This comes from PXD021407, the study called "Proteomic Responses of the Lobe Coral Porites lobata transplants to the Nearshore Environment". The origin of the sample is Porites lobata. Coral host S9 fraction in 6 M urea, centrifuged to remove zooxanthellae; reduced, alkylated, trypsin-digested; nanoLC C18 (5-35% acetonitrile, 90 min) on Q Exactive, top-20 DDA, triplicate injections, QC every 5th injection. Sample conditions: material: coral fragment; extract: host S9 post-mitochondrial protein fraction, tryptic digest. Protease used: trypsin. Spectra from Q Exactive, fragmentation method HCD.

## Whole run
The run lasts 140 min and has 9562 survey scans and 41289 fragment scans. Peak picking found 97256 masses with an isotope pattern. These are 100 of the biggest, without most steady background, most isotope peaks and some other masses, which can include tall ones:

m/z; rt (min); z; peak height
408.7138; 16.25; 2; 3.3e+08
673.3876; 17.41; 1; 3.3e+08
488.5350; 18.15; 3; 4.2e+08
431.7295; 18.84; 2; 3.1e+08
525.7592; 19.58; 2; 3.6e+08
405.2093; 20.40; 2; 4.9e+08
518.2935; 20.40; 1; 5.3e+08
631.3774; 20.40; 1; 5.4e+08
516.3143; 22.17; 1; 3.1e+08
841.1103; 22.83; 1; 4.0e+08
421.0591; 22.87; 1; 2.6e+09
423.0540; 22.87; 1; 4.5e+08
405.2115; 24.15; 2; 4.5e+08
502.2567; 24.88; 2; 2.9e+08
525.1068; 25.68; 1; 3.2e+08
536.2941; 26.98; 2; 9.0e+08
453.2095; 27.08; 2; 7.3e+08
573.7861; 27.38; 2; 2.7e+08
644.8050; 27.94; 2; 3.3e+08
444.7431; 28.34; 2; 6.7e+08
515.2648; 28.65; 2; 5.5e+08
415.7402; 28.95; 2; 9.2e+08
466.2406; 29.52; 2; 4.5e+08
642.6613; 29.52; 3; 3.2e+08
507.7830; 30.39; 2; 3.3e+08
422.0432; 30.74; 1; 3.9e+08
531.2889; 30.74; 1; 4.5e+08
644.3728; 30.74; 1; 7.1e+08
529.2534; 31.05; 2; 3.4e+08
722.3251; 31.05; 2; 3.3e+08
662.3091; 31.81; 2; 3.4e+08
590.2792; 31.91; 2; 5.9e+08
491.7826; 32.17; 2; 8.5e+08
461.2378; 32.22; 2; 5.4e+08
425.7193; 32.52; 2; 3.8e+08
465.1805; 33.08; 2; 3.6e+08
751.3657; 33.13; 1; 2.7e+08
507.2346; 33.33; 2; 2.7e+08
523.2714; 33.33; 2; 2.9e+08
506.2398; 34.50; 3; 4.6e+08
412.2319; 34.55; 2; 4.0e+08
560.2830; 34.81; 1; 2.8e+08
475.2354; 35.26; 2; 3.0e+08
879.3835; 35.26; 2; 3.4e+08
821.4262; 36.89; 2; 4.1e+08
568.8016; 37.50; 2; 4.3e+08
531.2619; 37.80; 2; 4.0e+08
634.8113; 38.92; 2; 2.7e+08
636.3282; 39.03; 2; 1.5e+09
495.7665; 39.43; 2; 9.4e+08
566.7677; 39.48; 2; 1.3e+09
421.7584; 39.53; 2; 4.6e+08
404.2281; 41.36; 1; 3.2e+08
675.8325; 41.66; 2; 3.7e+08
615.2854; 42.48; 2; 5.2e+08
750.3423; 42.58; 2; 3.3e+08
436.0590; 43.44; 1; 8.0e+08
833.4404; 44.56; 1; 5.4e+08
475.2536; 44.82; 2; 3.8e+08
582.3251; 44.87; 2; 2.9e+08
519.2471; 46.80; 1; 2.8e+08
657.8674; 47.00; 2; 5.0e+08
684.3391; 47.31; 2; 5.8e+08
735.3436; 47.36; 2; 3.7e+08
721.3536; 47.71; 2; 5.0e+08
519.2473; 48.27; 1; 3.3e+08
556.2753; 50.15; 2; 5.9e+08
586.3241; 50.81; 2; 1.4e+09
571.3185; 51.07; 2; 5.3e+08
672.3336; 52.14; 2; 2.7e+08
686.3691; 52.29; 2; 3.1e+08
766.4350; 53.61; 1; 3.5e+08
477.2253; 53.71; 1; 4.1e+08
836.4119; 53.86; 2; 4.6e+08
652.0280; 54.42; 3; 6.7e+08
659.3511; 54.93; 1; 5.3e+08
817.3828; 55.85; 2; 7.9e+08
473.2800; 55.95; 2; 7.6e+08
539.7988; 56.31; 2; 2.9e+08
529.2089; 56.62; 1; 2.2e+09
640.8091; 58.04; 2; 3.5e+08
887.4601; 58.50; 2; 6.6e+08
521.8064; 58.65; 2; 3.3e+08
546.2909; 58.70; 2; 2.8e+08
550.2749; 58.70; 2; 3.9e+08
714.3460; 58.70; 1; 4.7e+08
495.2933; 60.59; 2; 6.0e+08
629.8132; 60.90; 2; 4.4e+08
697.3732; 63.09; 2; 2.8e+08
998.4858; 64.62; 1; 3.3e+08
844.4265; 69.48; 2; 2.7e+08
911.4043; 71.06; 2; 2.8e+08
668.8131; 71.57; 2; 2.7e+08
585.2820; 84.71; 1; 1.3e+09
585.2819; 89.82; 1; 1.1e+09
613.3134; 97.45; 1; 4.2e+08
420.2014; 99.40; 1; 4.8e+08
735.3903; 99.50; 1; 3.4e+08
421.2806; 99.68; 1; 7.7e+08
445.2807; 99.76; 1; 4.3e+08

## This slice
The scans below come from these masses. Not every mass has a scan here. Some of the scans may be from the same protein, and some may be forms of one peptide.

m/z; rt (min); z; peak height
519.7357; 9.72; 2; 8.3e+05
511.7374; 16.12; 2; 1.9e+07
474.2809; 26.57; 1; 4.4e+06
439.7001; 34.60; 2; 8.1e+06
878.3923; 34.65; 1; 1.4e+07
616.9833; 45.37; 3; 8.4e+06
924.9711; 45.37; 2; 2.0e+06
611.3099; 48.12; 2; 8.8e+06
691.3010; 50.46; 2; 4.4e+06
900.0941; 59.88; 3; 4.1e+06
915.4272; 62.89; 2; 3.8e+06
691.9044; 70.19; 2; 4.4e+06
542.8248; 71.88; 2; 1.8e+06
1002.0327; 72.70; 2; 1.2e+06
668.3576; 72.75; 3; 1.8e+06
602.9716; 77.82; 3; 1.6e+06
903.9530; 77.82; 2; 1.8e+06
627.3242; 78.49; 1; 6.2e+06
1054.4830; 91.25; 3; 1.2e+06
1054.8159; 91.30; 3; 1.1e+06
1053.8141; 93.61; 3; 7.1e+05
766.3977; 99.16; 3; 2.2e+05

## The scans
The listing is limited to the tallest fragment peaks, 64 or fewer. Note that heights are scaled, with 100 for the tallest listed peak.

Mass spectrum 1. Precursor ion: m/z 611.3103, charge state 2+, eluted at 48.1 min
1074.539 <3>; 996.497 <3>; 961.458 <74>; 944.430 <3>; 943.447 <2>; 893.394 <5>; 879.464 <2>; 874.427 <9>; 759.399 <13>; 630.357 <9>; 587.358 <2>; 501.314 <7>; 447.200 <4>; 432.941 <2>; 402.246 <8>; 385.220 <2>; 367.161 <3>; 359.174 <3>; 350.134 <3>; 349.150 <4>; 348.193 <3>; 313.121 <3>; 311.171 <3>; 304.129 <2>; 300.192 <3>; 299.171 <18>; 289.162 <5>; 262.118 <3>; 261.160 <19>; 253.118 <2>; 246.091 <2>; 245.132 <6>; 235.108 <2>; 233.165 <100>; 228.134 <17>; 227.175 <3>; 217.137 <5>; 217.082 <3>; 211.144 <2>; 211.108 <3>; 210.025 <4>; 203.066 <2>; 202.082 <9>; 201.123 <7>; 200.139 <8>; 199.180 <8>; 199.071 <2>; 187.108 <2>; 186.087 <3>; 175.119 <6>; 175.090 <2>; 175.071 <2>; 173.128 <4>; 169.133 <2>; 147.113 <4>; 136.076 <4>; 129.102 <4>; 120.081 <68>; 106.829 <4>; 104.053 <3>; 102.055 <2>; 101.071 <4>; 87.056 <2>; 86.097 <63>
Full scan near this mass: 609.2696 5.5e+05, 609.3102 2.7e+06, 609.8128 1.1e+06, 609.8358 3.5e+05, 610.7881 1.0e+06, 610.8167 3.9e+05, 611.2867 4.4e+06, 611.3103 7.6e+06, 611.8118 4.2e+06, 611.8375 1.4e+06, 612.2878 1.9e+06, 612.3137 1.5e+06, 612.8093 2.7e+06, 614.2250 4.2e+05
First choice: FISDEEVLNR, very high
Identified fragments:
| m/z | ion |
|---|---|
| 175.119 | y1 |
| 289.162 | y2 |
| 402.246 | y3 |
| 501.314 | y4 |
| 630.357 | y5 |
| 759.399 | y6 |
| 874.427 | y7 |
| 961.458 | y8 |
| 1074.539 | y9 |
| 261.160 | b2 |
| 348.193 | b3 |
| 385.220 | y3-NH3 |
| 943.447 | y8-H2O |
| 944.430 | y8-NH3 |
| 233.165 | a2 |
| 173.128 | IS-CO internal |
| 175.071 | SD-CO internal |
| 200.139 | LN-CO internal |
| 201.123 | IS internal |
| 203.066 | SD internal |
| 228.134 | LN internal |
| 86.097 | L/I immonium |
| 87.056 | N immonium |
| 102.055 | E immonium |
| 120.081 | F immonium |

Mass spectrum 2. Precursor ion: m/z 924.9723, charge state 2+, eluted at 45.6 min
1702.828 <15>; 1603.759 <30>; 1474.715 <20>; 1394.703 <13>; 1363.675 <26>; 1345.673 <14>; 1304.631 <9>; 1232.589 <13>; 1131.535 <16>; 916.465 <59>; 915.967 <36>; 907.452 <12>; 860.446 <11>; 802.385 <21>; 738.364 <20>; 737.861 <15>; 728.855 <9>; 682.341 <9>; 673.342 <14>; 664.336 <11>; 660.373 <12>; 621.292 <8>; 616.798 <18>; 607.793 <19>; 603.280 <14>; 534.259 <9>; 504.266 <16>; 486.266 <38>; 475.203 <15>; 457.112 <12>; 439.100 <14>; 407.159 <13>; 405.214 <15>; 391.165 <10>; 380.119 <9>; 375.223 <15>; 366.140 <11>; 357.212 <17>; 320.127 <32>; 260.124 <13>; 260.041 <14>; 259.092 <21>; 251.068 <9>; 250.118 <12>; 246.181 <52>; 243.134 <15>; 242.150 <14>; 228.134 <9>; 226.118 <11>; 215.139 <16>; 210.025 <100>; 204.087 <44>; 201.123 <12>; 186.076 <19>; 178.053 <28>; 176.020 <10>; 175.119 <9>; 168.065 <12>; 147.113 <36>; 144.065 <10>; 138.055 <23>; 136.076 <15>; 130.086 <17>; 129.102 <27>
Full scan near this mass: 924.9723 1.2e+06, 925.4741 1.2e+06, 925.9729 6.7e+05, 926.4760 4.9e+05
First choice: ELSRPPSSYNTLEEVK, very high
Identified fragments:
| m/z | ion |
|---|---|
| 147.113 | y1 |
| 246.181 | y2 |
| 375.223 | y3 |
| 504.266 | y4 |
| 1363.675 | y12 |
| 682.341 | y12++ |
| 860.446 | y15++ |
| 243.134 | b2 |
| 486.266 | b4 |
| 1131.535 | b10 |
| 1232.589 | b11 |
| 616.798 | b11++ |
| 1345.673 | b12 |
| 673.342 | b12++ |
| 1474.715 | b13 |
| 737.861 | b13++ |
| 1603.759 | b14 |
| 802.385 | b14++ |
| 1702.828 | b15 |
| 129.102 | y1-H2O |
| 130.086 | y1-NH3 |
| 357.212 | y3-H2O |
| 607.793 | b11-H2O++ |
| 664.336 | b12-H2O++ |
| 728.855 | b13-H2O++ |
| 215.139 | a2 |
| 915.967 | precursor-H2O++ |
| 916.465 | precursor-NH3++ |
| 201.123 | LS internal |
| 259.092 | EE internal |
| 136.076 | Y immonium |
| 738.364 | b13++ isotope |

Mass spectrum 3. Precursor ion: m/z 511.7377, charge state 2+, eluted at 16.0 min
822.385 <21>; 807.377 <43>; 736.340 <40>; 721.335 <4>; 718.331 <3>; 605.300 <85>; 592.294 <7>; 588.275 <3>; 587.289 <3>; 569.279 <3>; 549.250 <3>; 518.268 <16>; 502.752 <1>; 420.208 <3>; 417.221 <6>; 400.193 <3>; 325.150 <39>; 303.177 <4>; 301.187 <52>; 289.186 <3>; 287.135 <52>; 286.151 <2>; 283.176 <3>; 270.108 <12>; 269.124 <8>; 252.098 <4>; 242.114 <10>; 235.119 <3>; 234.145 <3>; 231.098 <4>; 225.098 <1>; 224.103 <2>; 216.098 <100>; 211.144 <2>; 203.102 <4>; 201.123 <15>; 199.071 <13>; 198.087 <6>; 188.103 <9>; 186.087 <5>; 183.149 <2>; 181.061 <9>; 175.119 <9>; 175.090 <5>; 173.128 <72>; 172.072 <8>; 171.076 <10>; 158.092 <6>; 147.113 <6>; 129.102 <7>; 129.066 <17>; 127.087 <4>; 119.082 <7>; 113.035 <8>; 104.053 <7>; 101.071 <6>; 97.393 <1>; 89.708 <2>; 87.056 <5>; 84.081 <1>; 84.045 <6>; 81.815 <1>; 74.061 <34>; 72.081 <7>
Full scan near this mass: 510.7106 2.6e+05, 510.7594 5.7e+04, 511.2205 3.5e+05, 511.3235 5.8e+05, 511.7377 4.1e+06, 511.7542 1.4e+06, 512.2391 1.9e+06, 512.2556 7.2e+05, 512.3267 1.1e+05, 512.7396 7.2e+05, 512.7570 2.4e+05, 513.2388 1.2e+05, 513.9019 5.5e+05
First choice: TNAMSTNQR, very high
Identified fragments:
| m/z | ion |
|---|---|
| 175.119 | y1 |
| 303.177 | y2 |
| 417.221 | y3 |
| 518.268 | y4 |
| 605.300 | y5 |
| 736.340 | y6 |
| 807.377 | y7 |
| 216.098 | b2 |
| 287.135 | b3 |
| 158.092 | y1-NH3 |
| 286.151 | y2-NH3 |
| 400.193 | y3-NH3 |
| 587.289 | y5-H2O |
| 588.275 | y5-NH3 |
| 718.331 | y6-H2O |
| 198.087 | b2-H2O |
| 199.071 | b2-NH3 |
| 269.124 | b3-H2O |
| 270.108 | b3-NH3 |
| 74.061 | a1 |
| 188.103 | a2 |
| 186.087 | NA internal |
| 84.045 | Q-NH3 immonium |
| 87.056 | N immonium |
| 101.071 | Q immonium |
| 104.053 | M immonium |

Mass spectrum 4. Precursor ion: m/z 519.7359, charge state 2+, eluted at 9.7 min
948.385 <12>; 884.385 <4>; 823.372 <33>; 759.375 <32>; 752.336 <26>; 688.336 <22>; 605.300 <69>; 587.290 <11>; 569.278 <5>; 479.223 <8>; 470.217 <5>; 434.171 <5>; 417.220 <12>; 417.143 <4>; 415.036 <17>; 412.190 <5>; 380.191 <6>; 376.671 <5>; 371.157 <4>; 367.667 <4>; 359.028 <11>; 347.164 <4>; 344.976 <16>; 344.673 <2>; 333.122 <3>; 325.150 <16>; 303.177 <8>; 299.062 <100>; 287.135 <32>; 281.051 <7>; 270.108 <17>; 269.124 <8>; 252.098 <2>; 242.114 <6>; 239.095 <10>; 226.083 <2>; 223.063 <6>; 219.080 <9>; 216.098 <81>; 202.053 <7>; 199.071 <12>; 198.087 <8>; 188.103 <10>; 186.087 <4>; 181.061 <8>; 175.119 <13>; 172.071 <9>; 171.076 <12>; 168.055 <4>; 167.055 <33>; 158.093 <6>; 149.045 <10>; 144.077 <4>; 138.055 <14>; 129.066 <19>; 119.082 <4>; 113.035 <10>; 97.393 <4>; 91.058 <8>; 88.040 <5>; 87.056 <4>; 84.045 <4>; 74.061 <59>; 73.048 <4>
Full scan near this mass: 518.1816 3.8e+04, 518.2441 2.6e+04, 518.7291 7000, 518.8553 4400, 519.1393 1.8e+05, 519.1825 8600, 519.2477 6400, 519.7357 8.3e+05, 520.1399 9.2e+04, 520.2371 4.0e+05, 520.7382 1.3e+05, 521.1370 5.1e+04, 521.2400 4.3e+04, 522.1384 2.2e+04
Against scan 3, this peptide measures about 16.00 Da heavier. Shared peaks include scan 3's b2, b3, y1, y2, y3 and y5. Shifted by that mass: scan 3's y6 to 752.336, y7 to 823.372.
First choice: TNAM(+15.99)STNQR, very high
Identified fragments:
| m/z | ion |
|---|---|
| 175.119 | y1 |
| 303.177 | y2 |
| 417.220 | y3 |
| 605.300 | y5 |
| 752.336 | y6 |
| 376.671 | y6++ |
| 823.372 | y7 |
| 412.190 | y7++ |
| 216.098 | b2 |
| 287.135 | b3 |
| 434.171 | b4 |
| 158.093 | y1-NH3 |
| 587.290 | y5-H2O |
| 688.336 | y6-CH4SO |
| 344.673 | y6-CH4SO++ |
| 367.667 | y6-H2O++ |
| 759.375 | y7-CH4SO |
| 380.191 | y7-CH4SO++ |
| 198.087 | b2-H2O |
| 199.071 | b2-NH3 |
| 269.124 | b3-H2O |
| 270.108 | b3-NH3 |
| 417.143 | b4-NH3 |
| 74.061 | a1 |
| 188.103 | a2 |
| 186.087 | NA internal |
| 219.080 | AM(+15.99) internal |
| 333.122 | NAM(+15.99) internal |
| 84.045 | Q-NH3 immonium |
| 87.056 | N immonium |

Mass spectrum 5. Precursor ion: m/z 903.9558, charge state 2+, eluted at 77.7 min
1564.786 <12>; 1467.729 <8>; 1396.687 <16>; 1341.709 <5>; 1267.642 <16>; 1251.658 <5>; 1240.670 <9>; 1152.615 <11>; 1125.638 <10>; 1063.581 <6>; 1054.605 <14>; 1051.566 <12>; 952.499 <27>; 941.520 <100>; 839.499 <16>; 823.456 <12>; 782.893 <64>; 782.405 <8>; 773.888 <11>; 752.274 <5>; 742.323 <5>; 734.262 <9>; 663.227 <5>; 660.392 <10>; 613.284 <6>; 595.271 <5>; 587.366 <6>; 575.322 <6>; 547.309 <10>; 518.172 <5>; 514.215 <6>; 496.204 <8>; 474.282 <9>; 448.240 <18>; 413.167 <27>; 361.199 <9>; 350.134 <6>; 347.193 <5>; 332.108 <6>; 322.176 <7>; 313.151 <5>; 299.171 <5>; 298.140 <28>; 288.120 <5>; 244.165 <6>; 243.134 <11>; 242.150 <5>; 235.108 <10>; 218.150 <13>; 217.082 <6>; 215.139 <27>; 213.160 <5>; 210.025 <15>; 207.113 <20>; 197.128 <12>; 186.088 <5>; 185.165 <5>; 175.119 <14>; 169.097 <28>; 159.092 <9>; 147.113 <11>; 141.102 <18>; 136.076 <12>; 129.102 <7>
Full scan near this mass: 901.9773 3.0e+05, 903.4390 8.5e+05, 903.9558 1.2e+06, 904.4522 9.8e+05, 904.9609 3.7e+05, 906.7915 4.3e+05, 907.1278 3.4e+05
First choice: ELPAEDTVEYLVTEAK, very high
Identified fragments:
| m/z | ion |
|---|---|
| 147.113 | y1 |
| 218.150 | y2 |
| 347.193 | y3 |
| 448.240 | y4 |
| 547.309 | y5 |
| 660.392 | y6 |
| 823.456 | y7 |
| 952.499 | y8 |
| 1051.566 | y9 |
| 1152.615 | y10 |
| 1267.642 | y11 |
| 1396.687 | y12 |
| 1467.729 | y13 |
| 1564.786 | y14 |
| 782.893 | y14++ |
| 243.134 | b2 |
| 129.102 | y1-H2O |
| 773.888 | y14-H2O++ |
| 322.176 | b3-H2O |
| 215.139 | a2 |
| 298.140 | PAE internal |
| 413.167 | PAED internal |
| 514.215 | PAEDT internal |
| 613.284 | PAEDTV internal |
| 136.076 | Y immonium |

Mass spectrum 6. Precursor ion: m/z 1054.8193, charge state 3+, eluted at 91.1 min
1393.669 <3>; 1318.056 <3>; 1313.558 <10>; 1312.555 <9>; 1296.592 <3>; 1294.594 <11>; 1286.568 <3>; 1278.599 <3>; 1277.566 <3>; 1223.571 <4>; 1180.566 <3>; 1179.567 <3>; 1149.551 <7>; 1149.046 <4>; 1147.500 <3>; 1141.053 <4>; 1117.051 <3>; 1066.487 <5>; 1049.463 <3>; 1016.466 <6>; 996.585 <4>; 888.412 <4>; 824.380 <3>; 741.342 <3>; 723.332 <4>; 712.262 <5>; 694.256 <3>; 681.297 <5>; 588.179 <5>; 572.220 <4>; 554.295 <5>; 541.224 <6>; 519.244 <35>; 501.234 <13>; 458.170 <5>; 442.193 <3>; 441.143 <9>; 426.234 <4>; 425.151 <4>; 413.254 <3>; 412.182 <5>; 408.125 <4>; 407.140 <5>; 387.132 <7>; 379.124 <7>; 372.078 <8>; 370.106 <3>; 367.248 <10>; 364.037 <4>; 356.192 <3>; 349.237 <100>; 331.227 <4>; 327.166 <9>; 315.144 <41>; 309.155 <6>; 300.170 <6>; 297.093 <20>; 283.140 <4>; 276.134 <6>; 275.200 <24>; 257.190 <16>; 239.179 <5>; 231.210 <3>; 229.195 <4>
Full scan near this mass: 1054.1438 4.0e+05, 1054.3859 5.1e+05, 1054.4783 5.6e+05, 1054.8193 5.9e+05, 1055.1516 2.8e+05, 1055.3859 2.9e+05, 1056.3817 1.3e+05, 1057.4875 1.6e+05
First choice: ILGFDDYGNALDPTQVQPGQEESLFQM(+15.99)M as its M+3 isotope, low; ILGFDDYGNALDPTQVQPGQEESLFQMM(+15.99) as its M+3 isotope, very low
The fragments leave the site open.
Identified fragments (top candidate):
| m/z | ion |
|---|---|
| 297.093 | y2 |
| 425.151 | y3 |
| 572.220 | y4 |
| 1312.555 | y11 |
| 824.380 | b7 |
| 1066.487 | b10 |
| 1179.567 | b11 |
| 1294.594 | b12 |
| 407.140 | y3-H2O |
| 408.125 | y3-NH3 |
| 413.254 | b4-H2O |
| 1049.463 | b10-NH3 |
| 1277.566 | b12-NH3 |
| 1180.566 | b11 isotope |
| 1313.558 | y11 isotope |

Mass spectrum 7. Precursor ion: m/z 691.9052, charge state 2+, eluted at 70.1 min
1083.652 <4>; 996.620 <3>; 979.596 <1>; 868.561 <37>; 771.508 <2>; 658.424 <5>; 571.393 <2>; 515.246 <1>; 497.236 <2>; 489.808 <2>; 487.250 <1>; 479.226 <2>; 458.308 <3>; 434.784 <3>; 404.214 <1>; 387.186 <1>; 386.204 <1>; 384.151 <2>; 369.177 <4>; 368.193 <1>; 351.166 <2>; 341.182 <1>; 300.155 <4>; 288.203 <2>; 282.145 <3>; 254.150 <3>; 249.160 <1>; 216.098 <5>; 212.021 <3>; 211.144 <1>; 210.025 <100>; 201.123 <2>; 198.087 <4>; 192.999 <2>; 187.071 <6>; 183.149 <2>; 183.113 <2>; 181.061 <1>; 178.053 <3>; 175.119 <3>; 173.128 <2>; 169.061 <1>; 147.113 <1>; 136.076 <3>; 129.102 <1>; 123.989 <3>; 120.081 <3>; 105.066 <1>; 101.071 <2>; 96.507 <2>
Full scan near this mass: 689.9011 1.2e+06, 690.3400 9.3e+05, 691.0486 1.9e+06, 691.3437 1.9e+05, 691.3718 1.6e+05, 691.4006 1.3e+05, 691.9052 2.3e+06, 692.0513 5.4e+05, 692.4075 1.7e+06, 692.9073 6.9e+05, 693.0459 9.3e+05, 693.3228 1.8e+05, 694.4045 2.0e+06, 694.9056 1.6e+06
First choice: EGLSQPISLGILR, very high
Identified fragments:
| m/z | ion |
|---|---|
| 175.119 | y1 |
| 288.203 | y2 |
| 458.308 | y4 |
| 571.393 | y5 |
| 658.424 | y6 |
| 771.508 | y7 |
| 868.561 | y8 |
| 434.784 | y8++ |
| 996.620 | y9 |
| 1083.652 | y10 |
| 187.071 | b2 |
| 300.155 | b3 |
| 387.186 | b4 |
| 515.246 | b5 |
| 979.596 | y9-NH3 |
| 489.808 | y9-H2O++ |
| 169.061 | b2-H2O |
| 282.145 | b3-H2O |
| 369.177 | b4-H2O |
| 497.236 | b5-H2O |
| 487.250 | a5 |
| 386.204 | GLSQ internal |
| 101.071 | Q immonium |

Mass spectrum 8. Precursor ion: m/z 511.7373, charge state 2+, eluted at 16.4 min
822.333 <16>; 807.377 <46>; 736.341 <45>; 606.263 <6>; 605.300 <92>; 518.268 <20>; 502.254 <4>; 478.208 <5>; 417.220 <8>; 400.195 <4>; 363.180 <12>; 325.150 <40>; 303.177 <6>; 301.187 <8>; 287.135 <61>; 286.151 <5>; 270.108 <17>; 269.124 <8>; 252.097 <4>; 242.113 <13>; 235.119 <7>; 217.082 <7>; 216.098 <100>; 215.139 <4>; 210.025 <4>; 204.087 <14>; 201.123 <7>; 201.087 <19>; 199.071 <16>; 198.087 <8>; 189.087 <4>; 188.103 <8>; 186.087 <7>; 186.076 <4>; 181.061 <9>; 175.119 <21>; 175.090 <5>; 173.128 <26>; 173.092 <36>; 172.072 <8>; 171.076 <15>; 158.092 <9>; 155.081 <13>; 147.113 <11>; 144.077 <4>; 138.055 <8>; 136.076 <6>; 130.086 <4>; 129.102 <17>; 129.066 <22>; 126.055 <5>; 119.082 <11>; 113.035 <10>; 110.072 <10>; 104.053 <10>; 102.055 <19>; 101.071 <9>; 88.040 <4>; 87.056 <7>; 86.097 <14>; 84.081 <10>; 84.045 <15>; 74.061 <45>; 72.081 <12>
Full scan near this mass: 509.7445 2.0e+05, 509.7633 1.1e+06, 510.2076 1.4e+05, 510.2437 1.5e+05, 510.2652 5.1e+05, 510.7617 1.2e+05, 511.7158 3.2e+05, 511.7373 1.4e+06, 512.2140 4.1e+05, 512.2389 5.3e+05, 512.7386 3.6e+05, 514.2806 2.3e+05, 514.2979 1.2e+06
The same precursor as scan 3 and at about the same time. Recurring here: that scan's b3, y1, y2, y3, y4, y5, y6 and y7.
First choice: TNAMSTNQR, very high
Identified fragments:
| m/z | ion |
|---|---|
| 175.119 | y1 |
| 303.177 | y2 |
| 417.220 | y3 |
| 518.268 | y4 |
| 605.300 | y5 |
| 736.341 | y6 |
| 807.377 | y7 |
| 216.098 | b2 |
| 287.135 | b3 |
| 158.092 | y1-NH3 |
| 286.151 | y2-NH3 |
| 400.195 | y3-NH3 |
| 198.087 | b2-H2O |
| 199.071 | b2-NH3 |
| 269.124 | b3-H2O |
| 270.108 | b3-NH3 |
| 74.061 | a1 |
| 188.103 | a2 |
| 171.076 | ST-H2O internal |
| 186.087 | NA internal |
| 189.087 | ST internal |
| 84.045 | Q-NH3 immonium |
| 87.056 | N immonium |
| 101.071 | Q immonium |
| 104.053 | M immonium |

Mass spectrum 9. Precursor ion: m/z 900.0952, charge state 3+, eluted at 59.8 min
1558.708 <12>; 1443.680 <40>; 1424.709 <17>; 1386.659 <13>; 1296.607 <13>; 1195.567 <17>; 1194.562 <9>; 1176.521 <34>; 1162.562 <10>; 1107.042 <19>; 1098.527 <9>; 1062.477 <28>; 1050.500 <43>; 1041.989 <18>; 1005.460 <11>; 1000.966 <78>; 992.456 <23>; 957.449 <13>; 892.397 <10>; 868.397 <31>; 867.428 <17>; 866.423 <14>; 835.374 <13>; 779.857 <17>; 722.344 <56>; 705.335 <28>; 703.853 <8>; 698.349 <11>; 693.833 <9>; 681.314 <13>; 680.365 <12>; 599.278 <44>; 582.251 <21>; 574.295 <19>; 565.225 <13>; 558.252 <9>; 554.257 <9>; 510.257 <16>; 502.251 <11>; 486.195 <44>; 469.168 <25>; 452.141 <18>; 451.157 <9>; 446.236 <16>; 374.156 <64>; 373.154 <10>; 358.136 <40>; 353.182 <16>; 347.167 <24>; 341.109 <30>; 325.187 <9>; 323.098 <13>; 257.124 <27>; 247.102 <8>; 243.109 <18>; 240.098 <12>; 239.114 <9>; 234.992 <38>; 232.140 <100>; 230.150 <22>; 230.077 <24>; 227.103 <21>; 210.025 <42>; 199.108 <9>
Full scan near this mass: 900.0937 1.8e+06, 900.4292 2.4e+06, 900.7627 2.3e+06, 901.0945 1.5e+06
First choice: DNQQLVSLNQDGPINGHYMQVDGR, very high
Identified fragments:
| m/z | ion |
|---|---|
| 232.140 | y2 |
| 347.167 | y3 |
| 446.236 | y4 |
| 574.295 | y5 |
| 705.335 | y6 |
| 868.397 | y7 |
| 1005.460 | y8 |
| 1062.477 | y9 |
| 1176.521 | y10 |
| 1386.659 | y12 |
| 693.833 | y12++ |
| 1443.680 | y13 |
| 722.344 | y13++ |
| 1558.708 | y14 |
| 779.857 | y14++ |
| 957.449 | y17++ |
| 1000.966 | y18++ |
| 1050.500 | y19++ |
| 1107.042 | y20++ |
| 230.077 | b2 |
| 358.136 | b3 |
| 486.195 | b4 |
| 599.278 | b5 |
| 698.349 | b6 |
| 835.374 | y15-NH3++ |
| 892.397 | y16-NH3++ |
| 992.456 | y18-NH3++ |
| 1041.989 | y19-NH3++ |
| 1098.527 | y20-NH3++ |
| 1162.562 | y21-NH3++ |
| 341.109 | b3-NH3 |
| 469.168 | b4-NH3 |
| 582.251 | b5-NH3 |
| 681.314 | b6-NH3 |
| 243.109 | NQ internal |
| 257.124 | QQ internal |
| 325.187 | PIN internal |

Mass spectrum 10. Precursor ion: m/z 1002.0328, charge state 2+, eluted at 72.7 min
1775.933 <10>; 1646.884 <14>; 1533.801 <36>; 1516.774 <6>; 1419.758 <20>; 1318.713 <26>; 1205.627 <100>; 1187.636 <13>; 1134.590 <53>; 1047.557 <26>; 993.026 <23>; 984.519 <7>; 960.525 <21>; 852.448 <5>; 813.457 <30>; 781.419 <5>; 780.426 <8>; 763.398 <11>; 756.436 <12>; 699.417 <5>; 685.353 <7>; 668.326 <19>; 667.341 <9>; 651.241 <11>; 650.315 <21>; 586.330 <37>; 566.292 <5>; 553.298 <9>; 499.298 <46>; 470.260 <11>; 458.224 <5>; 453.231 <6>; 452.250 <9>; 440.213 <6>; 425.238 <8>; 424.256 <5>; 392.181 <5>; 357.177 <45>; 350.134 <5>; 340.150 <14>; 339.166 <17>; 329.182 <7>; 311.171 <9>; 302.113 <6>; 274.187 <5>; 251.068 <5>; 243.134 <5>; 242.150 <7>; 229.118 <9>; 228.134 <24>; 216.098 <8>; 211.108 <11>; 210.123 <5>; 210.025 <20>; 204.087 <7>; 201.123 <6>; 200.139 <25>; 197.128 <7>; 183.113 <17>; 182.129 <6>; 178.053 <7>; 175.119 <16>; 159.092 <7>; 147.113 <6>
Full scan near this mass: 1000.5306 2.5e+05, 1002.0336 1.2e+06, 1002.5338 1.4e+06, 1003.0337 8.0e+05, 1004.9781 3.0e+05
First choice: QVEINTIASSFGGLSPQVR, very high
Identified fragments:
| m/z | ion |
|---|---|
| 175.119 | y1 |
| 274.187 | y2 |
| 499.298 | y4 |
| 586.330 | y5 |
| 699.417 | y6 |
| 756.436 | y7 |
| 813.457 | y8 |
| 960.525 | y9 |
| 1047.557 | y10 |
| 1134.590 | y11 |
| 1205.627 | y12 |
| 1318.713 | y13 |
| 1419.758 | y14 |
| 1533.801 | y15 |
| 1646.884 | y16 |
| 1775.933 | y17 |
| 228.134 | b2 |
| 357.177 | b3 |
| 470.260 | b4 |
| 685.353 | b6 |
| 1516.774 | y15-NH3 |
| 210.123 | b2-H2O |
| 211.108 | b2-NH3 |
| 339.166 | b3-H2O |
| 340.150 | b3-NH3 |
| 452.250 | b4-H2O |
| 453.231 | b4-NH3 |
| 566.292 | b5-H2O |
| 667.341 | b6-H2O |
| 668.326 | b6-NH3 |
| 780.426 | b7-H2O |
| 852.448 | b8-NH3 |
| 200.139 | a2 |
| 329.182 | a3 |
| 993.026 | precursor-H2O++ |
| 183.113 | LS-H2O internal |
| 201.123 | LS internal |
| 216.098 | NT internal |
| 229.118 | VE internal |
| 243.134 | EI internal |
| 458.224 | EINT internal |

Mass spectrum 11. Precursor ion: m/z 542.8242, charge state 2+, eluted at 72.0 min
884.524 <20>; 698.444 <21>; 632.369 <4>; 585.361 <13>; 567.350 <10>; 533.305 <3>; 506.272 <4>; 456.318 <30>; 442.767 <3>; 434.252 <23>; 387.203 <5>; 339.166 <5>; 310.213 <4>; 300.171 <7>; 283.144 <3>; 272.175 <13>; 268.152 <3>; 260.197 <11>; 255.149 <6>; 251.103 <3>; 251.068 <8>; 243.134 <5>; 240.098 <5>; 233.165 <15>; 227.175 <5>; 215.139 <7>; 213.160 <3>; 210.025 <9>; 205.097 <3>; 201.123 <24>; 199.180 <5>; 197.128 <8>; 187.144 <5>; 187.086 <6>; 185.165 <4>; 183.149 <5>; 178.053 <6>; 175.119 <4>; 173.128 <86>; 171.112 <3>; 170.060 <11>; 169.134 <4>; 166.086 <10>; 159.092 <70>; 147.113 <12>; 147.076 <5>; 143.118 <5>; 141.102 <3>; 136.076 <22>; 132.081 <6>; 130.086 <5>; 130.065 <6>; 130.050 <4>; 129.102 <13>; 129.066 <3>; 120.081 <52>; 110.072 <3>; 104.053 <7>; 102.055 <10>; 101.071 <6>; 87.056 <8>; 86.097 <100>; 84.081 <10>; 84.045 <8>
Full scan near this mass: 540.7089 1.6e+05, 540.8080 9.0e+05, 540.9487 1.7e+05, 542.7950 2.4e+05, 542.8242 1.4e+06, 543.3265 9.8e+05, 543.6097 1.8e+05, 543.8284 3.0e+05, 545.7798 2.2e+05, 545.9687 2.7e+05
First choice: SLWLEPVLK, very high
Identified fragments:
| m/z | ion |
|---|---|
| 147.113 | y1 |
| 260.197 | y2 |
| 456.318 | y4 |
| 585.361 | y5 |
| 698.444 | y6 |
| 884.524 | y7 |
| 442.767 | y7++ |
| 201.123 | b2 |
| 387.203 | b3 |
| 129.102 | y1-H2O |
| 130.086 | y1-NH3 |
| 567.350 | y5-H2O |
| 434.252 | y7-NH3++ |
| 173.128 | a2 |
| 169.134 | PV-CO internal |
| 185.165 | VL-CO internal |
| 197.128 | PV internal |
| 213.160 | VL internal |
| 215.139 | LE-CO internal |
| 243.134 | LE internal |
| 272.175 | LW-CO internal |
| 300.171 | LW internal |
| 310.213 | PVL internal |
| 84.045 | E-H2O immonium |
| 84.081 | K-NH3 immonium |
| 86.097 | L/I immonium |
| 102.055 | E immonium |
| 159.092 | W immonium |

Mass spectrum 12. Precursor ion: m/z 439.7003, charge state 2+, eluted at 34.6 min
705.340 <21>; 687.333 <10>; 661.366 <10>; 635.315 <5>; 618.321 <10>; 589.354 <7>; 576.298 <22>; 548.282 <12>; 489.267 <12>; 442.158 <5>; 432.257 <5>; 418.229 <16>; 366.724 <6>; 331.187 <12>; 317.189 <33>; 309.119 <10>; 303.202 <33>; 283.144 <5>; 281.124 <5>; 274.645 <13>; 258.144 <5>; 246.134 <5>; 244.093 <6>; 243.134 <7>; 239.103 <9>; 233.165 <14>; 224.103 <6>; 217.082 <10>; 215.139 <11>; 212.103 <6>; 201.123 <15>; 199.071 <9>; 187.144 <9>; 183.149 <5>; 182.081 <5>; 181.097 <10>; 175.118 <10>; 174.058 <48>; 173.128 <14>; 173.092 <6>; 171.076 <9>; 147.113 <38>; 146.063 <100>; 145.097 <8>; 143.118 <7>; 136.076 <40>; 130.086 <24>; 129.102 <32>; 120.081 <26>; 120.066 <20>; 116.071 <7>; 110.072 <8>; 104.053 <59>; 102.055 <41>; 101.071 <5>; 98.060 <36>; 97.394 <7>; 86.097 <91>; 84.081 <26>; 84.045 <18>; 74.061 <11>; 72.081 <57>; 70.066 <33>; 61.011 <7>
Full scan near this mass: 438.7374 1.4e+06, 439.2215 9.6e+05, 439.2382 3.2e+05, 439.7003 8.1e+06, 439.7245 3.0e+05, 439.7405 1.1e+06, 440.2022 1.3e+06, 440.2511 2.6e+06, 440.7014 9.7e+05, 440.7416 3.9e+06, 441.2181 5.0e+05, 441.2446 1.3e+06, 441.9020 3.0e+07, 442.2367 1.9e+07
First choice: (+42.01)-MESADGVK, very high
Identified fragments:
| m/z | ion |
|---|---|
| 147.113 | y1 |
| 303.202 | y3 |
| 418.229 | y4 |
| 489.267 | y5 |
| 576.298 | y6 |
| 705.340 | y7 |
| 174.058 | b1 |
| 129.102 | y1-H2O |
| 130.086 | y1-NH3 |
| 687.333 | y7-H2O |
| 146.063 | a1 |
| 244.093 | ADG internal |
| 72.081 | V immonium |
| 84.045 | E-H2O immonium |
| 84.081 | K-NH3 immonium |
| 102.055 | E immonium |
| 104.053 | M immonium |

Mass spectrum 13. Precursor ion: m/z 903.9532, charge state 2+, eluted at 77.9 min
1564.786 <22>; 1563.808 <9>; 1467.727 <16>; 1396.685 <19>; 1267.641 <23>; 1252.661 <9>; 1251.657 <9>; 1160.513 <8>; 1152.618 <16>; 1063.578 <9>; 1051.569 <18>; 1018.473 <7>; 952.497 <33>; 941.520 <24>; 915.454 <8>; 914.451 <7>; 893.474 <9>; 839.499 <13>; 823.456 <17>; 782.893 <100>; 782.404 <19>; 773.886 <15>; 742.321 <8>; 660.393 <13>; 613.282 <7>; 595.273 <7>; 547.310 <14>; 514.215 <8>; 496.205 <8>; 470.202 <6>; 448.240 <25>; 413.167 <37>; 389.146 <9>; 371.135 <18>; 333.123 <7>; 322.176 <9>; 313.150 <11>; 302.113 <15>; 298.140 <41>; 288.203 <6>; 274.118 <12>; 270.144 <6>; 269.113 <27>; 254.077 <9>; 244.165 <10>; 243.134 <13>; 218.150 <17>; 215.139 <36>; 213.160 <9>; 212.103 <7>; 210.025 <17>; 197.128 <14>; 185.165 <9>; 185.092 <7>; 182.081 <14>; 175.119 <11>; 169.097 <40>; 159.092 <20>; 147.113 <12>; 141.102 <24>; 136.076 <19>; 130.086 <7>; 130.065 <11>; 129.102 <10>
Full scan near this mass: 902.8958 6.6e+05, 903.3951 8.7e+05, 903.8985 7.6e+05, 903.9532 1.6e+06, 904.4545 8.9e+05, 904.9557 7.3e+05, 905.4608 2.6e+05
Same precursor as scan 5 and at about the same time. Recurring here: that scan's y8, y9, y10, y11, y12, y13, y14 and y14++.
First choice: ELPAEDTVEYLVTEAK, very high
Identified fragments:
| m/z | ion |
|---|---|
| 147.113 | y1 |
| 218.150 | y2 |
| 448.240 | y4 |
| 547.310 | y5 |
| 660.393 | y6 |
| 823.456 | y7 |
| 952.497 | y8 |
| 1051.569 | y9 |
| 1152.618 | y10 |
| 1267.641 | y11 |
| 1396.685 | y12 |
| 1467.727 | y13 |
| 1564.786 | y14 |
| 782.893 | y14++ |
| 243.134 | b2 |
| 129.102 | y1-H2O |
| 130.086 | y1-NH3 |
| 773.886 | y14-H2O++ |
| 322.176 | b3-H2O |
| 215.139 | a2 |
| 141.102 | PA-CO internal |
| 169.097 | PA internal |
| 185.165 | LV-CO internal |
| 213.160 | LV internal |
| 298.140 | PAE internal |
| 413.167 | PAED internal |
| 514.215 | PAEDT internal |
| 613.282 | PAEDTV internal |
| 136.076 | Y immonium |

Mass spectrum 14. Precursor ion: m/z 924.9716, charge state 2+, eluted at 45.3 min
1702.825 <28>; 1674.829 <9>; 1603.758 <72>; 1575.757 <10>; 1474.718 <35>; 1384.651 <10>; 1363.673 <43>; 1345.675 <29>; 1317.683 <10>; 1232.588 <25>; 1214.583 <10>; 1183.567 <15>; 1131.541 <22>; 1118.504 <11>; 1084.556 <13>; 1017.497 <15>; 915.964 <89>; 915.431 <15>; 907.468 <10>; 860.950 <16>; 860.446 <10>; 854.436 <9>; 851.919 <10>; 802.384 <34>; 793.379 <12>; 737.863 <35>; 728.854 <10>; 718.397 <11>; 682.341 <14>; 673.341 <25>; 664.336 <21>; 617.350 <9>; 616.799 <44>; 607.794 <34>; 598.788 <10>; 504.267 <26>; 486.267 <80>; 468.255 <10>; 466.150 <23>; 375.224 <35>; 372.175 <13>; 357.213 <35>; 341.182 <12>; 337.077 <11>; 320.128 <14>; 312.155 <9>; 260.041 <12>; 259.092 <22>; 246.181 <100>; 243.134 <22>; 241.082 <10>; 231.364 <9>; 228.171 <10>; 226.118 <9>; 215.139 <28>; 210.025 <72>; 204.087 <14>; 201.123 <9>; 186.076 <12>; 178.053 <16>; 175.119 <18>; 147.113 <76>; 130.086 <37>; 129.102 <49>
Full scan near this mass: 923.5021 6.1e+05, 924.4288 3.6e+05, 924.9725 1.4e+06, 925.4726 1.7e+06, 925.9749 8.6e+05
Same precursor as scan 2 and at about the same time. The peaks in common include scan 2's b15, y1, y2, y3, y4, y12, y12++ and y15++.
First choice: ELSRPPSSYNTLEEVK, very high
Identified fragments:
| m/z | ion |
|---|---|
| 147.113 | y1 |
| 246.181 | y2 |
| 375.224 | y3 |
| 504.267 | y4 |
| 617.350 | y5 |
| 718.397 | y6 |
| 1363.673 | y12 |
| 682.341 | y12++ |
| 860.446 | y15++ |
| 243.134 | b2 |
| 486.267 | b4 |
| 854.436 | b8 |
| 1017.497 | b9 |
| 1131.541 | b10 |
| 1232.588 | b11 |
| 616.799 | b11++ |
| 1345.675 | b12 |
| 673.341 | b12++ |
| 1474.718 | b13 |
| 737.863 | b13++ |
| 1603.758 | b14 |
| 802.384 | b14++ |
| 1702.825 | b15 |
| 851.919 | b15++ |
| 129.102 | y1-H2O |
| 130.086 | y1-NH3 |
| 228.171 | y2-H2O |
| 357.213 | y3-H2O |
| 312.155 | b3-H2O |
| 468.255 | b4-H2O |
| 1214.583 | b11-H2O |
| 607.794 | b11-H2O++ |
| 664.336 | b12-H2O++ |
| 728.854 | b13-H2O++ |
| 793.379 | b14-H2O++ |
| 215.139 | a2 |
| 1317.683 | a12 |
| 1575.757 | a14 |
| 1674.829 | a15 |
| 915.964 | precursor-H2O++ |
| 201.123 | LS internal |
| 241.082 | EE-H2O internal |
| 259.092 | EE internal |
| 372.175 | LEE internal |
| 860.950 | y15++ isotope |

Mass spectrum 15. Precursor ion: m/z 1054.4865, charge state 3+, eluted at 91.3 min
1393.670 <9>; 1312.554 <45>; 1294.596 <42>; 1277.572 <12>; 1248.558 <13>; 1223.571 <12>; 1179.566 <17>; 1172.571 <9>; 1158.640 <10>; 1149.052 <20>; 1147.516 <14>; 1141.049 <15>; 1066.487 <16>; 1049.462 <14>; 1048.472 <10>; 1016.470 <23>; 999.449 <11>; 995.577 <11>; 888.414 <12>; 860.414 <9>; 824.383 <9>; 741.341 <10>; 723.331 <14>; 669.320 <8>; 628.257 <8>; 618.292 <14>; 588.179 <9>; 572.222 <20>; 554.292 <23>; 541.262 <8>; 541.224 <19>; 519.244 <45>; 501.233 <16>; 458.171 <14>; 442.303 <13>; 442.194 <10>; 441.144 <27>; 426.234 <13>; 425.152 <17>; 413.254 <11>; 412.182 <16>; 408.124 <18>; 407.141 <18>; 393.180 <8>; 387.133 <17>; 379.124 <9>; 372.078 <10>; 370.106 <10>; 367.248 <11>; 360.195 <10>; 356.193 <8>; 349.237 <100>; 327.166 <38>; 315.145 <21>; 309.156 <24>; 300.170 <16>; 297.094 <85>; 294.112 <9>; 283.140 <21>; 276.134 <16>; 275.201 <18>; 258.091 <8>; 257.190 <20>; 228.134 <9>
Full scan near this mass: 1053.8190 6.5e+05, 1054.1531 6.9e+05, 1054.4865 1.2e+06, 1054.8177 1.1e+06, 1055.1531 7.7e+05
First choice: ILGFDDYGNALDPTQVQPGQEESLFQM(+15.99)M as its M+2 isotope, moderate; ILGFDDYGNALDPTQVQPGQEESLFQMM(+15.99) as its M+2 isotope, very low
The fragments leave the site open.
Identified fragments (top candidate):
| m/z | ion |
|---|---|
| 297.094 | y2 |
| 425.152 | y3 |
| 572.222 | y4 |
| 1312.554 | y11 |
| 824.383 | b7 |
| 1066.487 | b10 |
| 1179.566 | b11 |
| 1294.596 | b12 |
| 407.141 | y3-H2O |
| 408.124 | y3-NH3 |
| 1248.558 | y11-CH4SO |
| 413.254 | b4-H2O |
| 1048.472 | b10-H2O |
| 1049.462 | b10-NH3 |
| 1277.572 | b12-NH3 |
| 283.140 | QPG internal |
| 309.156 | PTQ-H2O internal |
| 327.166 | PTQ internal |
| 356.193 | QVQ internal |
| 412.182 | PGQE internal |
| 426.234 | PTQV internal |
| 442.194 | DPTQ internal |
| 541.224 | PGQEE internal |
| 554.292 | PTQVQ internal |
| 628.257 | PGQEES internal |

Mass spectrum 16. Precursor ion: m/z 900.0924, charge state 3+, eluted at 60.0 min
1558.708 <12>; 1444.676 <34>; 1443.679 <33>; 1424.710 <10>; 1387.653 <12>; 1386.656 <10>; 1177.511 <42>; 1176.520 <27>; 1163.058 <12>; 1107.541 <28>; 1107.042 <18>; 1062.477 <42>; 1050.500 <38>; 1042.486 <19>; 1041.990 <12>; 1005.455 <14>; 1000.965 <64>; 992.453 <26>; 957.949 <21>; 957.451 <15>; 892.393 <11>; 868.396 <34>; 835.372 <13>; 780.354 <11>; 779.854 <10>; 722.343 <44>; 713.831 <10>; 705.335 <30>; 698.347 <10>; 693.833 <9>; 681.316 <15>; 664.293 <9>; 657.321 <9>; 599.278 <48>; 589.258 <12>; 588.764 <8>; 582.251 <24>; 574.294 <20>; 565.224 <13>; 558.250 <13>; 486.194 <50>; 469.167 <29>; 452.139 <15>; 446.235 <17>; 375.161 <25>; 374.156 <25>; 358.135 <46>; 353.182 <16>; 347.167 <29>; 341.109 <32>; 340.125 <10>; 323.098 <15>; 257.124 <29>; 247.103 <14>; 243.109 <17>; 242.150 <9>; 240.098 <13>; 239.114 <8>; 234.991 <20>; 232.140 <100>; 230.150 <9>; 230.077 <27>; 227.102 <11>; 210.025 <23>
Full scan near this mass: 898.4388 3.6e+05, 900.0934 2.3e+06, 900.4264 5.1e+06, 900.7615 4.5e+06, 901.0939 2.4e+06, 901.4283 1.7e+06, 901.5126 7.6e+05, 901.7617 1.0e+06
The same precursor as scan 9 and at about the same time. The peaks in common include scan 9's y13, y13++, y14, y14++, y17++, y18++, y19++ and y20++.
First choice: DNQQLVSLNQDGPINGHYMQVDGR, very high
Identified fragments:
| m/z | ion |
|---|---|
| 232.140 | y2 |
| 347.167 | y3 |
| 446.235 | y4 |
| 574.294 | y5 |
| 705.335 | y6 |
| 868.396 | y7 |
| 1005.455 | y8 |
| 1062.477 | y9 |
| 1176.520 | y10 |
| 588.764 | y10++ |
| 1386.656 | y12 |
| 693.833 | y12++ |
| 1443.679 | y13 |
| 722.343 | y13++ |
| 1558.708 | y14 |
| 779.854 | y14++ |
| 957.451 | y17++ |
| 1000.965 | y18++ |
| 1050.500 | y19++ |
| 1107.042 | y20++ |
| 230.077 | b2 |
| 358.135 | b3 |
| 486.194 | b4 |
| 599.278 | b5 |
| 698.347 | b6 |
| 713.831 | y13-NH3++ |
| 835.372 | y15-NH3++ |
| 892.393 | y16-NH3++ |
| 992.453 | y18-NH3++ |
| 1041.990 | y19-NH3++ |
| 340.125 | b3-H2O |
| 341.109 | b3-NH3 |
| 469.167 | b4-NH3 |
| 582.251 | b5-NH3 |
| 681.316 | b6-NH3 |
| 242.150 | QL internal |
| 243.109 | NQ internal |
| 257.124 | QQ internal |
| 780.354 | y14++ isotope |
| 957.949 | y17++ isotope |
| 1042.486 | y19-NH3++ isotope |
| 1107.541 | y20++ isotope |
| 1387.653 | y12 isotope |
| 1444.676 | y13 isotope |

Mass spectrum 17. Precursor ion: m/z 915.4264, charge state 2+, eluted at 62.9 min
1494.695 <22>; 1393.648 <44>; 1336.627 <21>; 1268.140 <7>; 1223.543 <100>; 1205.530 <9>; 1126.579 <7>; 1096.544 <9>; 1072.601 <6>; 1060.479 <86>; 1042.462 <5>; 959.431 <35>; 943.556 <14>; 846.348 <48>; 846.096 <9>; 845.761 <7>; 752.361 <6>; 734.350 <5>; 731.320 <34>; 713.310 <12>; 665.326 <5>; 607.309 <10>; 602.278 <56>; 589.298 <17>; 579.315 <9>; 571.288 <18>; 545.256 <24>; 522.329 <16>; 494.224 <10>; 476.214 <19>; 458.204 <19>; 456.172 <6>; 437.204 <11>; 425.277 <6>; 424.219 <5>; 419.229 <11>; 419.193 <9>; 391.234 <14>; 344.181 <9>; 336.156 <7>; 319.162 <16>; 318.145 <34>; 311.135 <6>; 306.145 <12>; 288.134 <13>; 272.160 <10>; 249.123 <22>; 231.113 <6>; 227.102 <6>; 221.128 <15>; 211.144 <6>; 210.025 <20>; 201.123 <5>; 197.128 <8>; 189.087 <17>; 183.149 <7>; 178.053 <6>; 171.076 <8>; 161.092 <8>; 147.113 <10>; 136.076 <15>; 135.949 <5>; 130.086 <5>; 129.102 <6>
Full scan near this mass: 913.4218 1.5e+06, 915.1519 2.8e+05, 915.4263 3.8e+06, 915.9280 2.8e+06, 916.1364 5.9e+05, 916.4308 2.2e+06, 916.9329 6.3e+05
First choice: STFTGLYTLDEGPEGDK, very high
Identified fragments:
| m/z | ion |
|---|---|
| 147.113 | y1 |
| 319.162 | y3 |
| 545.256 | y5 |
| 602.278 | y6 |
| 731.320 | y7 |
| 846.348 | y8 |
| 959.431 | y9 |
| 1060.479 | y10 |
| 1223.543 | y11 |
| 1336.627 | y12 |
| 1393.648 | y13 |
| 1494.695 | y14 |
| 189.087 | b2 |
| 336.156 | b3 |
| 437.204 | b4 |
| 494.224 | b5 |
| 607.309 | b6 |
| 129.102 | y1-H2O |
| 130.086 | y1-NH3 |
| 713.310 | y7-H2O |
| 1042.462 | y10-H2O |
| 1205.530 | y11-H2O |
| 171.076 | b2-H2O |
| 318.145 | b3-H2O |
| 419.193 | b4-H2O |
| 476.214 | b5-H2O |
| 589.298 | b6-H2O |
| 752.361 | b7-H2O |
| 161.092 | a2 |
| 579.315 | a6 |
| 221.128 | TF-CO internal |
| 227.102 | PE internal |
| 231.113 | TF-H2O internal |
| 249.123 | TF internal |
| 272.160 | TGL internal |
| 288.134 | FTG-H2O internal |
| 306.145 | FTG internal |
| 419.229 | FTGL internal |
| 136.076 | Y immonium |

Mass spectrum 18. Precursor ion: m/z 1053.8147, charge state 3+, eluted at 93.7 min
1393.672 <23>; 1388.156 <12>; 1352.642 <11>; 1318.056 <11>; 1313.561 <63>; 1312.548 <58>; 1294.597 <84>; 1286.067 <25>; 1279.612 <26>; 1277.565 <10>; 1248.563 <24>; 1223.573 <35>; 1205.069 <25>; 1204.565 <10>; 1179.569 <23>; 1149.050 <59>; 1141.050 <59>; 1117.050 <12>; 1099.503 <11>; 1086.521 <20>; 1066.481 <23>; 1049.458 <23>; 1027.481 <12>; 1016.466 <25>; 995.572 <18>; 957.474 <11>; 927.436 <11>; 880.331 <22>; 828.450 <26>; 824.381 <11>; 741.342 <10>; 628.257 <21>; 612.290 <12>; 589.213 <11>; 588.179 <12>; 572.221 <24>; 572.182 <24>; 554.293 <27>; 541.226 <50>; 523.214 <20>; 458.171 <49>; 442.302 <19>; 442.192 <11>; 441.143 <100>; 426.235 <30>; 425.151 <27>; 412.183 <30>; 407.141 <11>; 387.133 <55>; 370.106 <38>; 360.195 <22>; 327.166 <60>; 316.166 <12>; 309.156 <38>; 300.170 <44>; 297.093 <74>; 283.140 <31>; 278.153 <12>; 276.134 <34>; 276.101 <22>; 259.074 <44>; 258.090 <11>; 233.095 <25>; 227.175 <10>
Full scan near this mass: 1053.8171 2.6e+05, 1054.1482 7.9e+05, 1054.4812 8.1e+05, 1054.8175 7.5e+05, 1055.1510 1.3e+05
First choice: ILGFDDYGNALDPTQVQPGQEESLFQM(+15.99)M, moderate; ILGFDDYGNALDPTQVQPGQEESLFQMM(+15.99), very low
The fragments leave the site open.
Identified fragments (top candidate):
| m/z | ion |
|---|---|
| 297.093 | y2 |
| 425.151 | y3 |
| 572.221 | y4 |
| 1312.548 | y11 |
| 227.175 | b2 |
| 824.381 | b7 |
| 1066.481 | b10 |
| 1179.569 | b11 |
| 1294.597 | b12 |
| 233.095 | y2-CH4SO |
| 407.141 | y3-H2O |
| 1248.563 | y11-CH4SO |
| 1049.458 | b10-NH3 |
| 1277.565 | b12-NH3 |
| 283.140 | QPG internal |
| 309.156 | PTQ-H2O internal |
| 327.166 | PTQ internal |
| 412.183 | PGQE internal |
| 426.235 | PTQV internal |
| 442.192 | DPTQ internal |
| 541.226 | PGQEE internal |
| 554.293 | PTQVQ internal |
| 628.257 | PGQEES internal |
| 1313.561 | y11 isotope |

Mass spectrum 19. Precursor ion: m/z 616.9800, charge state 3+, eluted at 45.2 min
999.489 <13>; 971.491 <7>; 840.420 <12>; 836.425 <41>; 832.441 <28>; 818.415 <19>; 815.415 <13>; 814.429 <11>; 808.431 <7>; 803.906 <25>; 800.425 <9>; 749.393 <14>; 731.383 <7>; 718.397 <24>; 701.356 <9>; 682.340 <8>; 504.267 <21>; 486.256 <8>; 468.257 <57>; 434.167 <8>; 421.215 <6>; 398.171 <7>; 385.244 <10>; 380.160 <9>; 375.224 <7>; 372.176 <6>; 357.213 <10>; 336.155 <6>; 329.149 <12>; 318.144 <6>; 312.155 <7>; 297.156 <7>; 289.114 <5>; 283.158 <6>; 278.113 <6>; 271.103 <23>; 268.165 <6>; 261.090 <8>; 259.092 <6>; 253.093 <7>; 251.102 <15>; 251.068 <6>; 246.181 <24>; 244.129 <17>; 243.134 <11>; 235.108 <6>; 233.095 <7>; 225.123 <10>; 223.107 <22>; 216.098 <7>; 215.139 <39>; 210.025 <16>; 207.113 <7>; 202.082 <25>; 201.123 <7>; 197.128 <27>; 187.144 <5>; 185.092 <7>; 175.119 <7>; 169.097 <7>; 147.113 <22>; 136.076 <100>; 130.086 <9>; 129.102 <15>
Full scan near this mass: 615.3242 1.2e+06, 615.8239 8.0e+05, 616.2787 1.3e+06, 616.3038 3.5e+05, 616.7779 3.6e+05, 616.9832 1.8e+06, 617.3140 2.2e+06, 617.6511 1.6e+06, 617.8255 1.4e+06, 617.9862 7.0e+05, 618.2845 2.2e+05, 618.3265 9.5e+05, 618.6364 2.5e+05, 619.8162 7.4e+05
The same neutral mass as scan 14, at another charge and at about the same time. The peaks in common include that scan's b2, y1, y2, y3, y4, y6 and y12++.
First choice: ELSRPPSSYNTLEEVK, high
Identified fragments:
| m/z | ion |
|---|---|
| 147.113 | y1 |
| 246.181 | y2 |
| 375.224 | y3 |
| 504.267 | y4 |
| 718.397 | y6 |
| 832.441 | y7 |
| 682.340 | y12++ |
| 803.906 | y14++ |
| 243.134 | b2 |
| 129.102 | y1-H2O |
| 130.086 | y1-NH3 |
| 357.213 | y3-H2O |
| 486.256 | y4-H2O |
| 814.429 | y7-H2O |
| 815.415 | y7-NH3 |
| 225.123 | b2-H2O |
| 312.155 | b3-H2O |
| 468.257 | b4-H2O |
| 283.158 | b5-H2O++ |
| 749.393 | b7-H2O |
| 836.425 | b8-H2O |
| 999.489 | b9-H2O |
| 215.139 | a2 |
| 185.092 | PS internal |
| 201.123 | LS internal |
| 216.098 | NT internal |
| 223.107 | SY-CO internal |
| 251.102 | SY internal |
| 259.092 | EE internal |
| 278.113 | YN internal |
| 372.176 | LEE internal |
| 136.076 | Y immonium |

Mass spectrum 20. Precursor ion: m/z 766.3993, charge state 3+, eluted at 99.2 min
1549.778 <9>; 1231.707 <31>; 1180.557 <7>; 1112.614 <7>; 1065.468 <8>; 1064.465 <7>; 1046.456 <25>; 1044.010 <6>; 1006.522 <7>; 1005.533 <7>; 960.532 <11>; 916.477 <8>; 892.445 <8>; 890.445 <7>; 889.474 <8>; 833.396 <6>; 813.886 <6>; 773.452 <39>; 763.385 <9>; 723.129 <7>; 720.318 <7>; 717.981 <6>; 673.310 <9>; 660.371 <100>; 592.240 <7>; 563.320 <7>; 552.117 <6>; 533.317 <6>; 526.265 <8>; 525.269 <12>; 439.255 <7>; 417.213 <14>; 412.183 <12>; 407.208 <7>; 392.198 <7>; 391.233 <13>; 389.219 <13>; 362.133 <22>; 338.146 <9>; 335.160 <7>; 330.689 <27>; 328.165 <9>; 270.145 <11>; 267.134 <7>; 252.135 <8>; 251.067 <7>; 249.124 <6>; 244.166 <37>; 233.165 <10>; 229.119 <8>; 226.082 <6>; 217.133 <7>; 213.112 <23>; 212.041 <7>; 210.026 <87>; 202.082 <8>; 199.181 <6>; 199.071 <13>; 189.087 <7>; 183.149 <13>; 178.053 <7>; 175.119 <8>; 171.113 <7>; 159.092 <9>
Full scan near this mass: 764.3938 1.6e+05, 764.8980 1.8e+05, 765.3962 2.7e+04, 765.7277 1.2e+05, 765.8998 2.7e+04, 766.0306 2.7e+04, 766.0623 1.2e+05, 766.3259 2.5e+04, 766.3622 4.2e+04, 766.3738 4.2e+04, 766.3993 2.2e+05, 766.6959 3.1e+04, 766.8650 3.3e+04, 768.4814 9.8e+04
First choice: ESYFTVEHAPFTLLPTAFPK as its M+2 isotope, high
Identified fragments:
| m/z | ion |
|---|---|
| 244.166 | y2 |
| 391.233 | y3 |
| 563.320 | y5 |
| 660.371 | y6 |
| 330.689 | y6++ |
| 773.452 | y7 |
| 1231.707 | y11 |
| 1064.465 | b9 |
| 199.071 | b2-H2O |
| 362.133 | b3-H2O |
| 1046.456 | b9-H2O |
| 189.087 | a2 |
| 252.135 | PTA-H2O internal |
| 270.145 | PTA internal |
| 338.146 | EHA internal |
| 412.183 | YFT internal |
| 417.213 | APFT internal |
| 1065.468 | b9 isotope |

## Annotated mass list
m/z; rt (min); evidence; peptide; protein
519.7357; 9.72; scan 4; TNAM(+15.99)STNQR; Uncharacterized protein (A0ABN8NPY2)
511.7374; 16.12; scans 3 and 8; TNAMSTNQR; Uncharacterized protein (A0ABN8NPY2)
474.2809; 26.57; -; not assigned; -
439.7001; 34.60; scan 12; (+42.01)-MESADGVK; Uncharacterized protein (A0ABN8NPY2)
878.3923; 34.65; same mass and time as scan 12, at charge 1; (+42.01)-MESADGVK; Uncharacterized protein (A0ABN8NPY2)
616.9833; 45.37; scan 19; ELSRPPSSYNTLEEVK; Uncharacterized protein (A0ABN8NPY2)
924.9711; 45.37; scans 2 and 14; ELSRPPSSYNTLEEVK; Uncharacterized protein (A0ABN8NPY2)
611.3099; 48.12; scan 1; FISDEEVLNR; Glutathione synthetase (A0ABN8S4V9)
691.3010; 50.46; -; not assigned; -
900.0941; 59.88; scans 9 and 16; DNQQLVSLNQDGPINGHYMQVDGR; Uncharacterized protein (A0ABN8NPY2)
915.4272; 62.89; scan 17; STFTGLYTLDEGPEGDK; Glutathione synthetase (A0ABN8S4V9)
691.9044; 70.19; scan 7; EGLSQPISLGILR; Glutathione synthetase (A0ABN8S4V9)
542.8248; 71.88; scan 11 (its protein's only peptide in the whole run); SLWLEPVLK; GB1/RHD3-type G domain-containing protein (A0ABN8N921) (rests on one peptide)
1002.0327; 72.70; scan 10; QVEINTIASSFGGLSPQVR; Glutathione synthetase (A0ABN8S4V9)
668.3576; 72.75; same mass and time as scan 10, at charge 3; QVEINTIASSFGGLSPQVR; Glutathione synthetase (A0ABN8S4V9)
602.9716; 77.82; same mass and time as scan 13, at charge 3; ELPAEDTVEYLVTEAK; Glutathione synthetase (A0ABN8S4V9)
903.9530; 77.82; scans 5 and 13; ELPAEDTVEYLVTEAK; Glutathione synthetase (A0ABN8S4V9)
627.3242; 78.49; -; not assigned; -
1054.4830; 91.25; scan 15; ILGFDDYGNALDPTQVQPGQEESLFQM(+15.99)M as its M+2 isotope (site uncertain); Uncharacterized protein (A0ABN8NPY2)
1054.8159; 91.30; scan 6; ILGFDDYGNALDPTQVQPGQEESLFQM(+15.99)M as its M+3 isotope (site uncertain); Uncharacterized protein (A0ABN8NPY2)
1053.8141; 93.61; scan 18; ILGFDDYGNALDPTQVQPGQEESLFQM(+15.99)M (site uncertain); Uncharacterized protein (A0ABN8NPY2)
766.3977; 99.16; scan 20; ESYFTVEHAPFTLLPTAFPK as its M+2 isotope; Glutathione synthetase (A0ABN8S4V9)

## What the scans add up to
- Scans 1, 5, 7, 10, 13, 17 and 20: 6 peptides of Glutathione synthetase (PLOB_00035305, A0ABN8S4V9). These scans cover residues 5-20, 34-53, 107-119, 137-155, 320-329 and 332-348 of its 474 residues.
- Scans 2, 3, 4, 6, 8, 9, 12, 14, 15, 16, 18 and 19: 5 peptides of Uncharacterized protein (PLOB_00022186, A0ABN8NPY2). These scans cover residues 1-8, 21-44, 48-56, 101-116 and 148-175 of its 175 residues.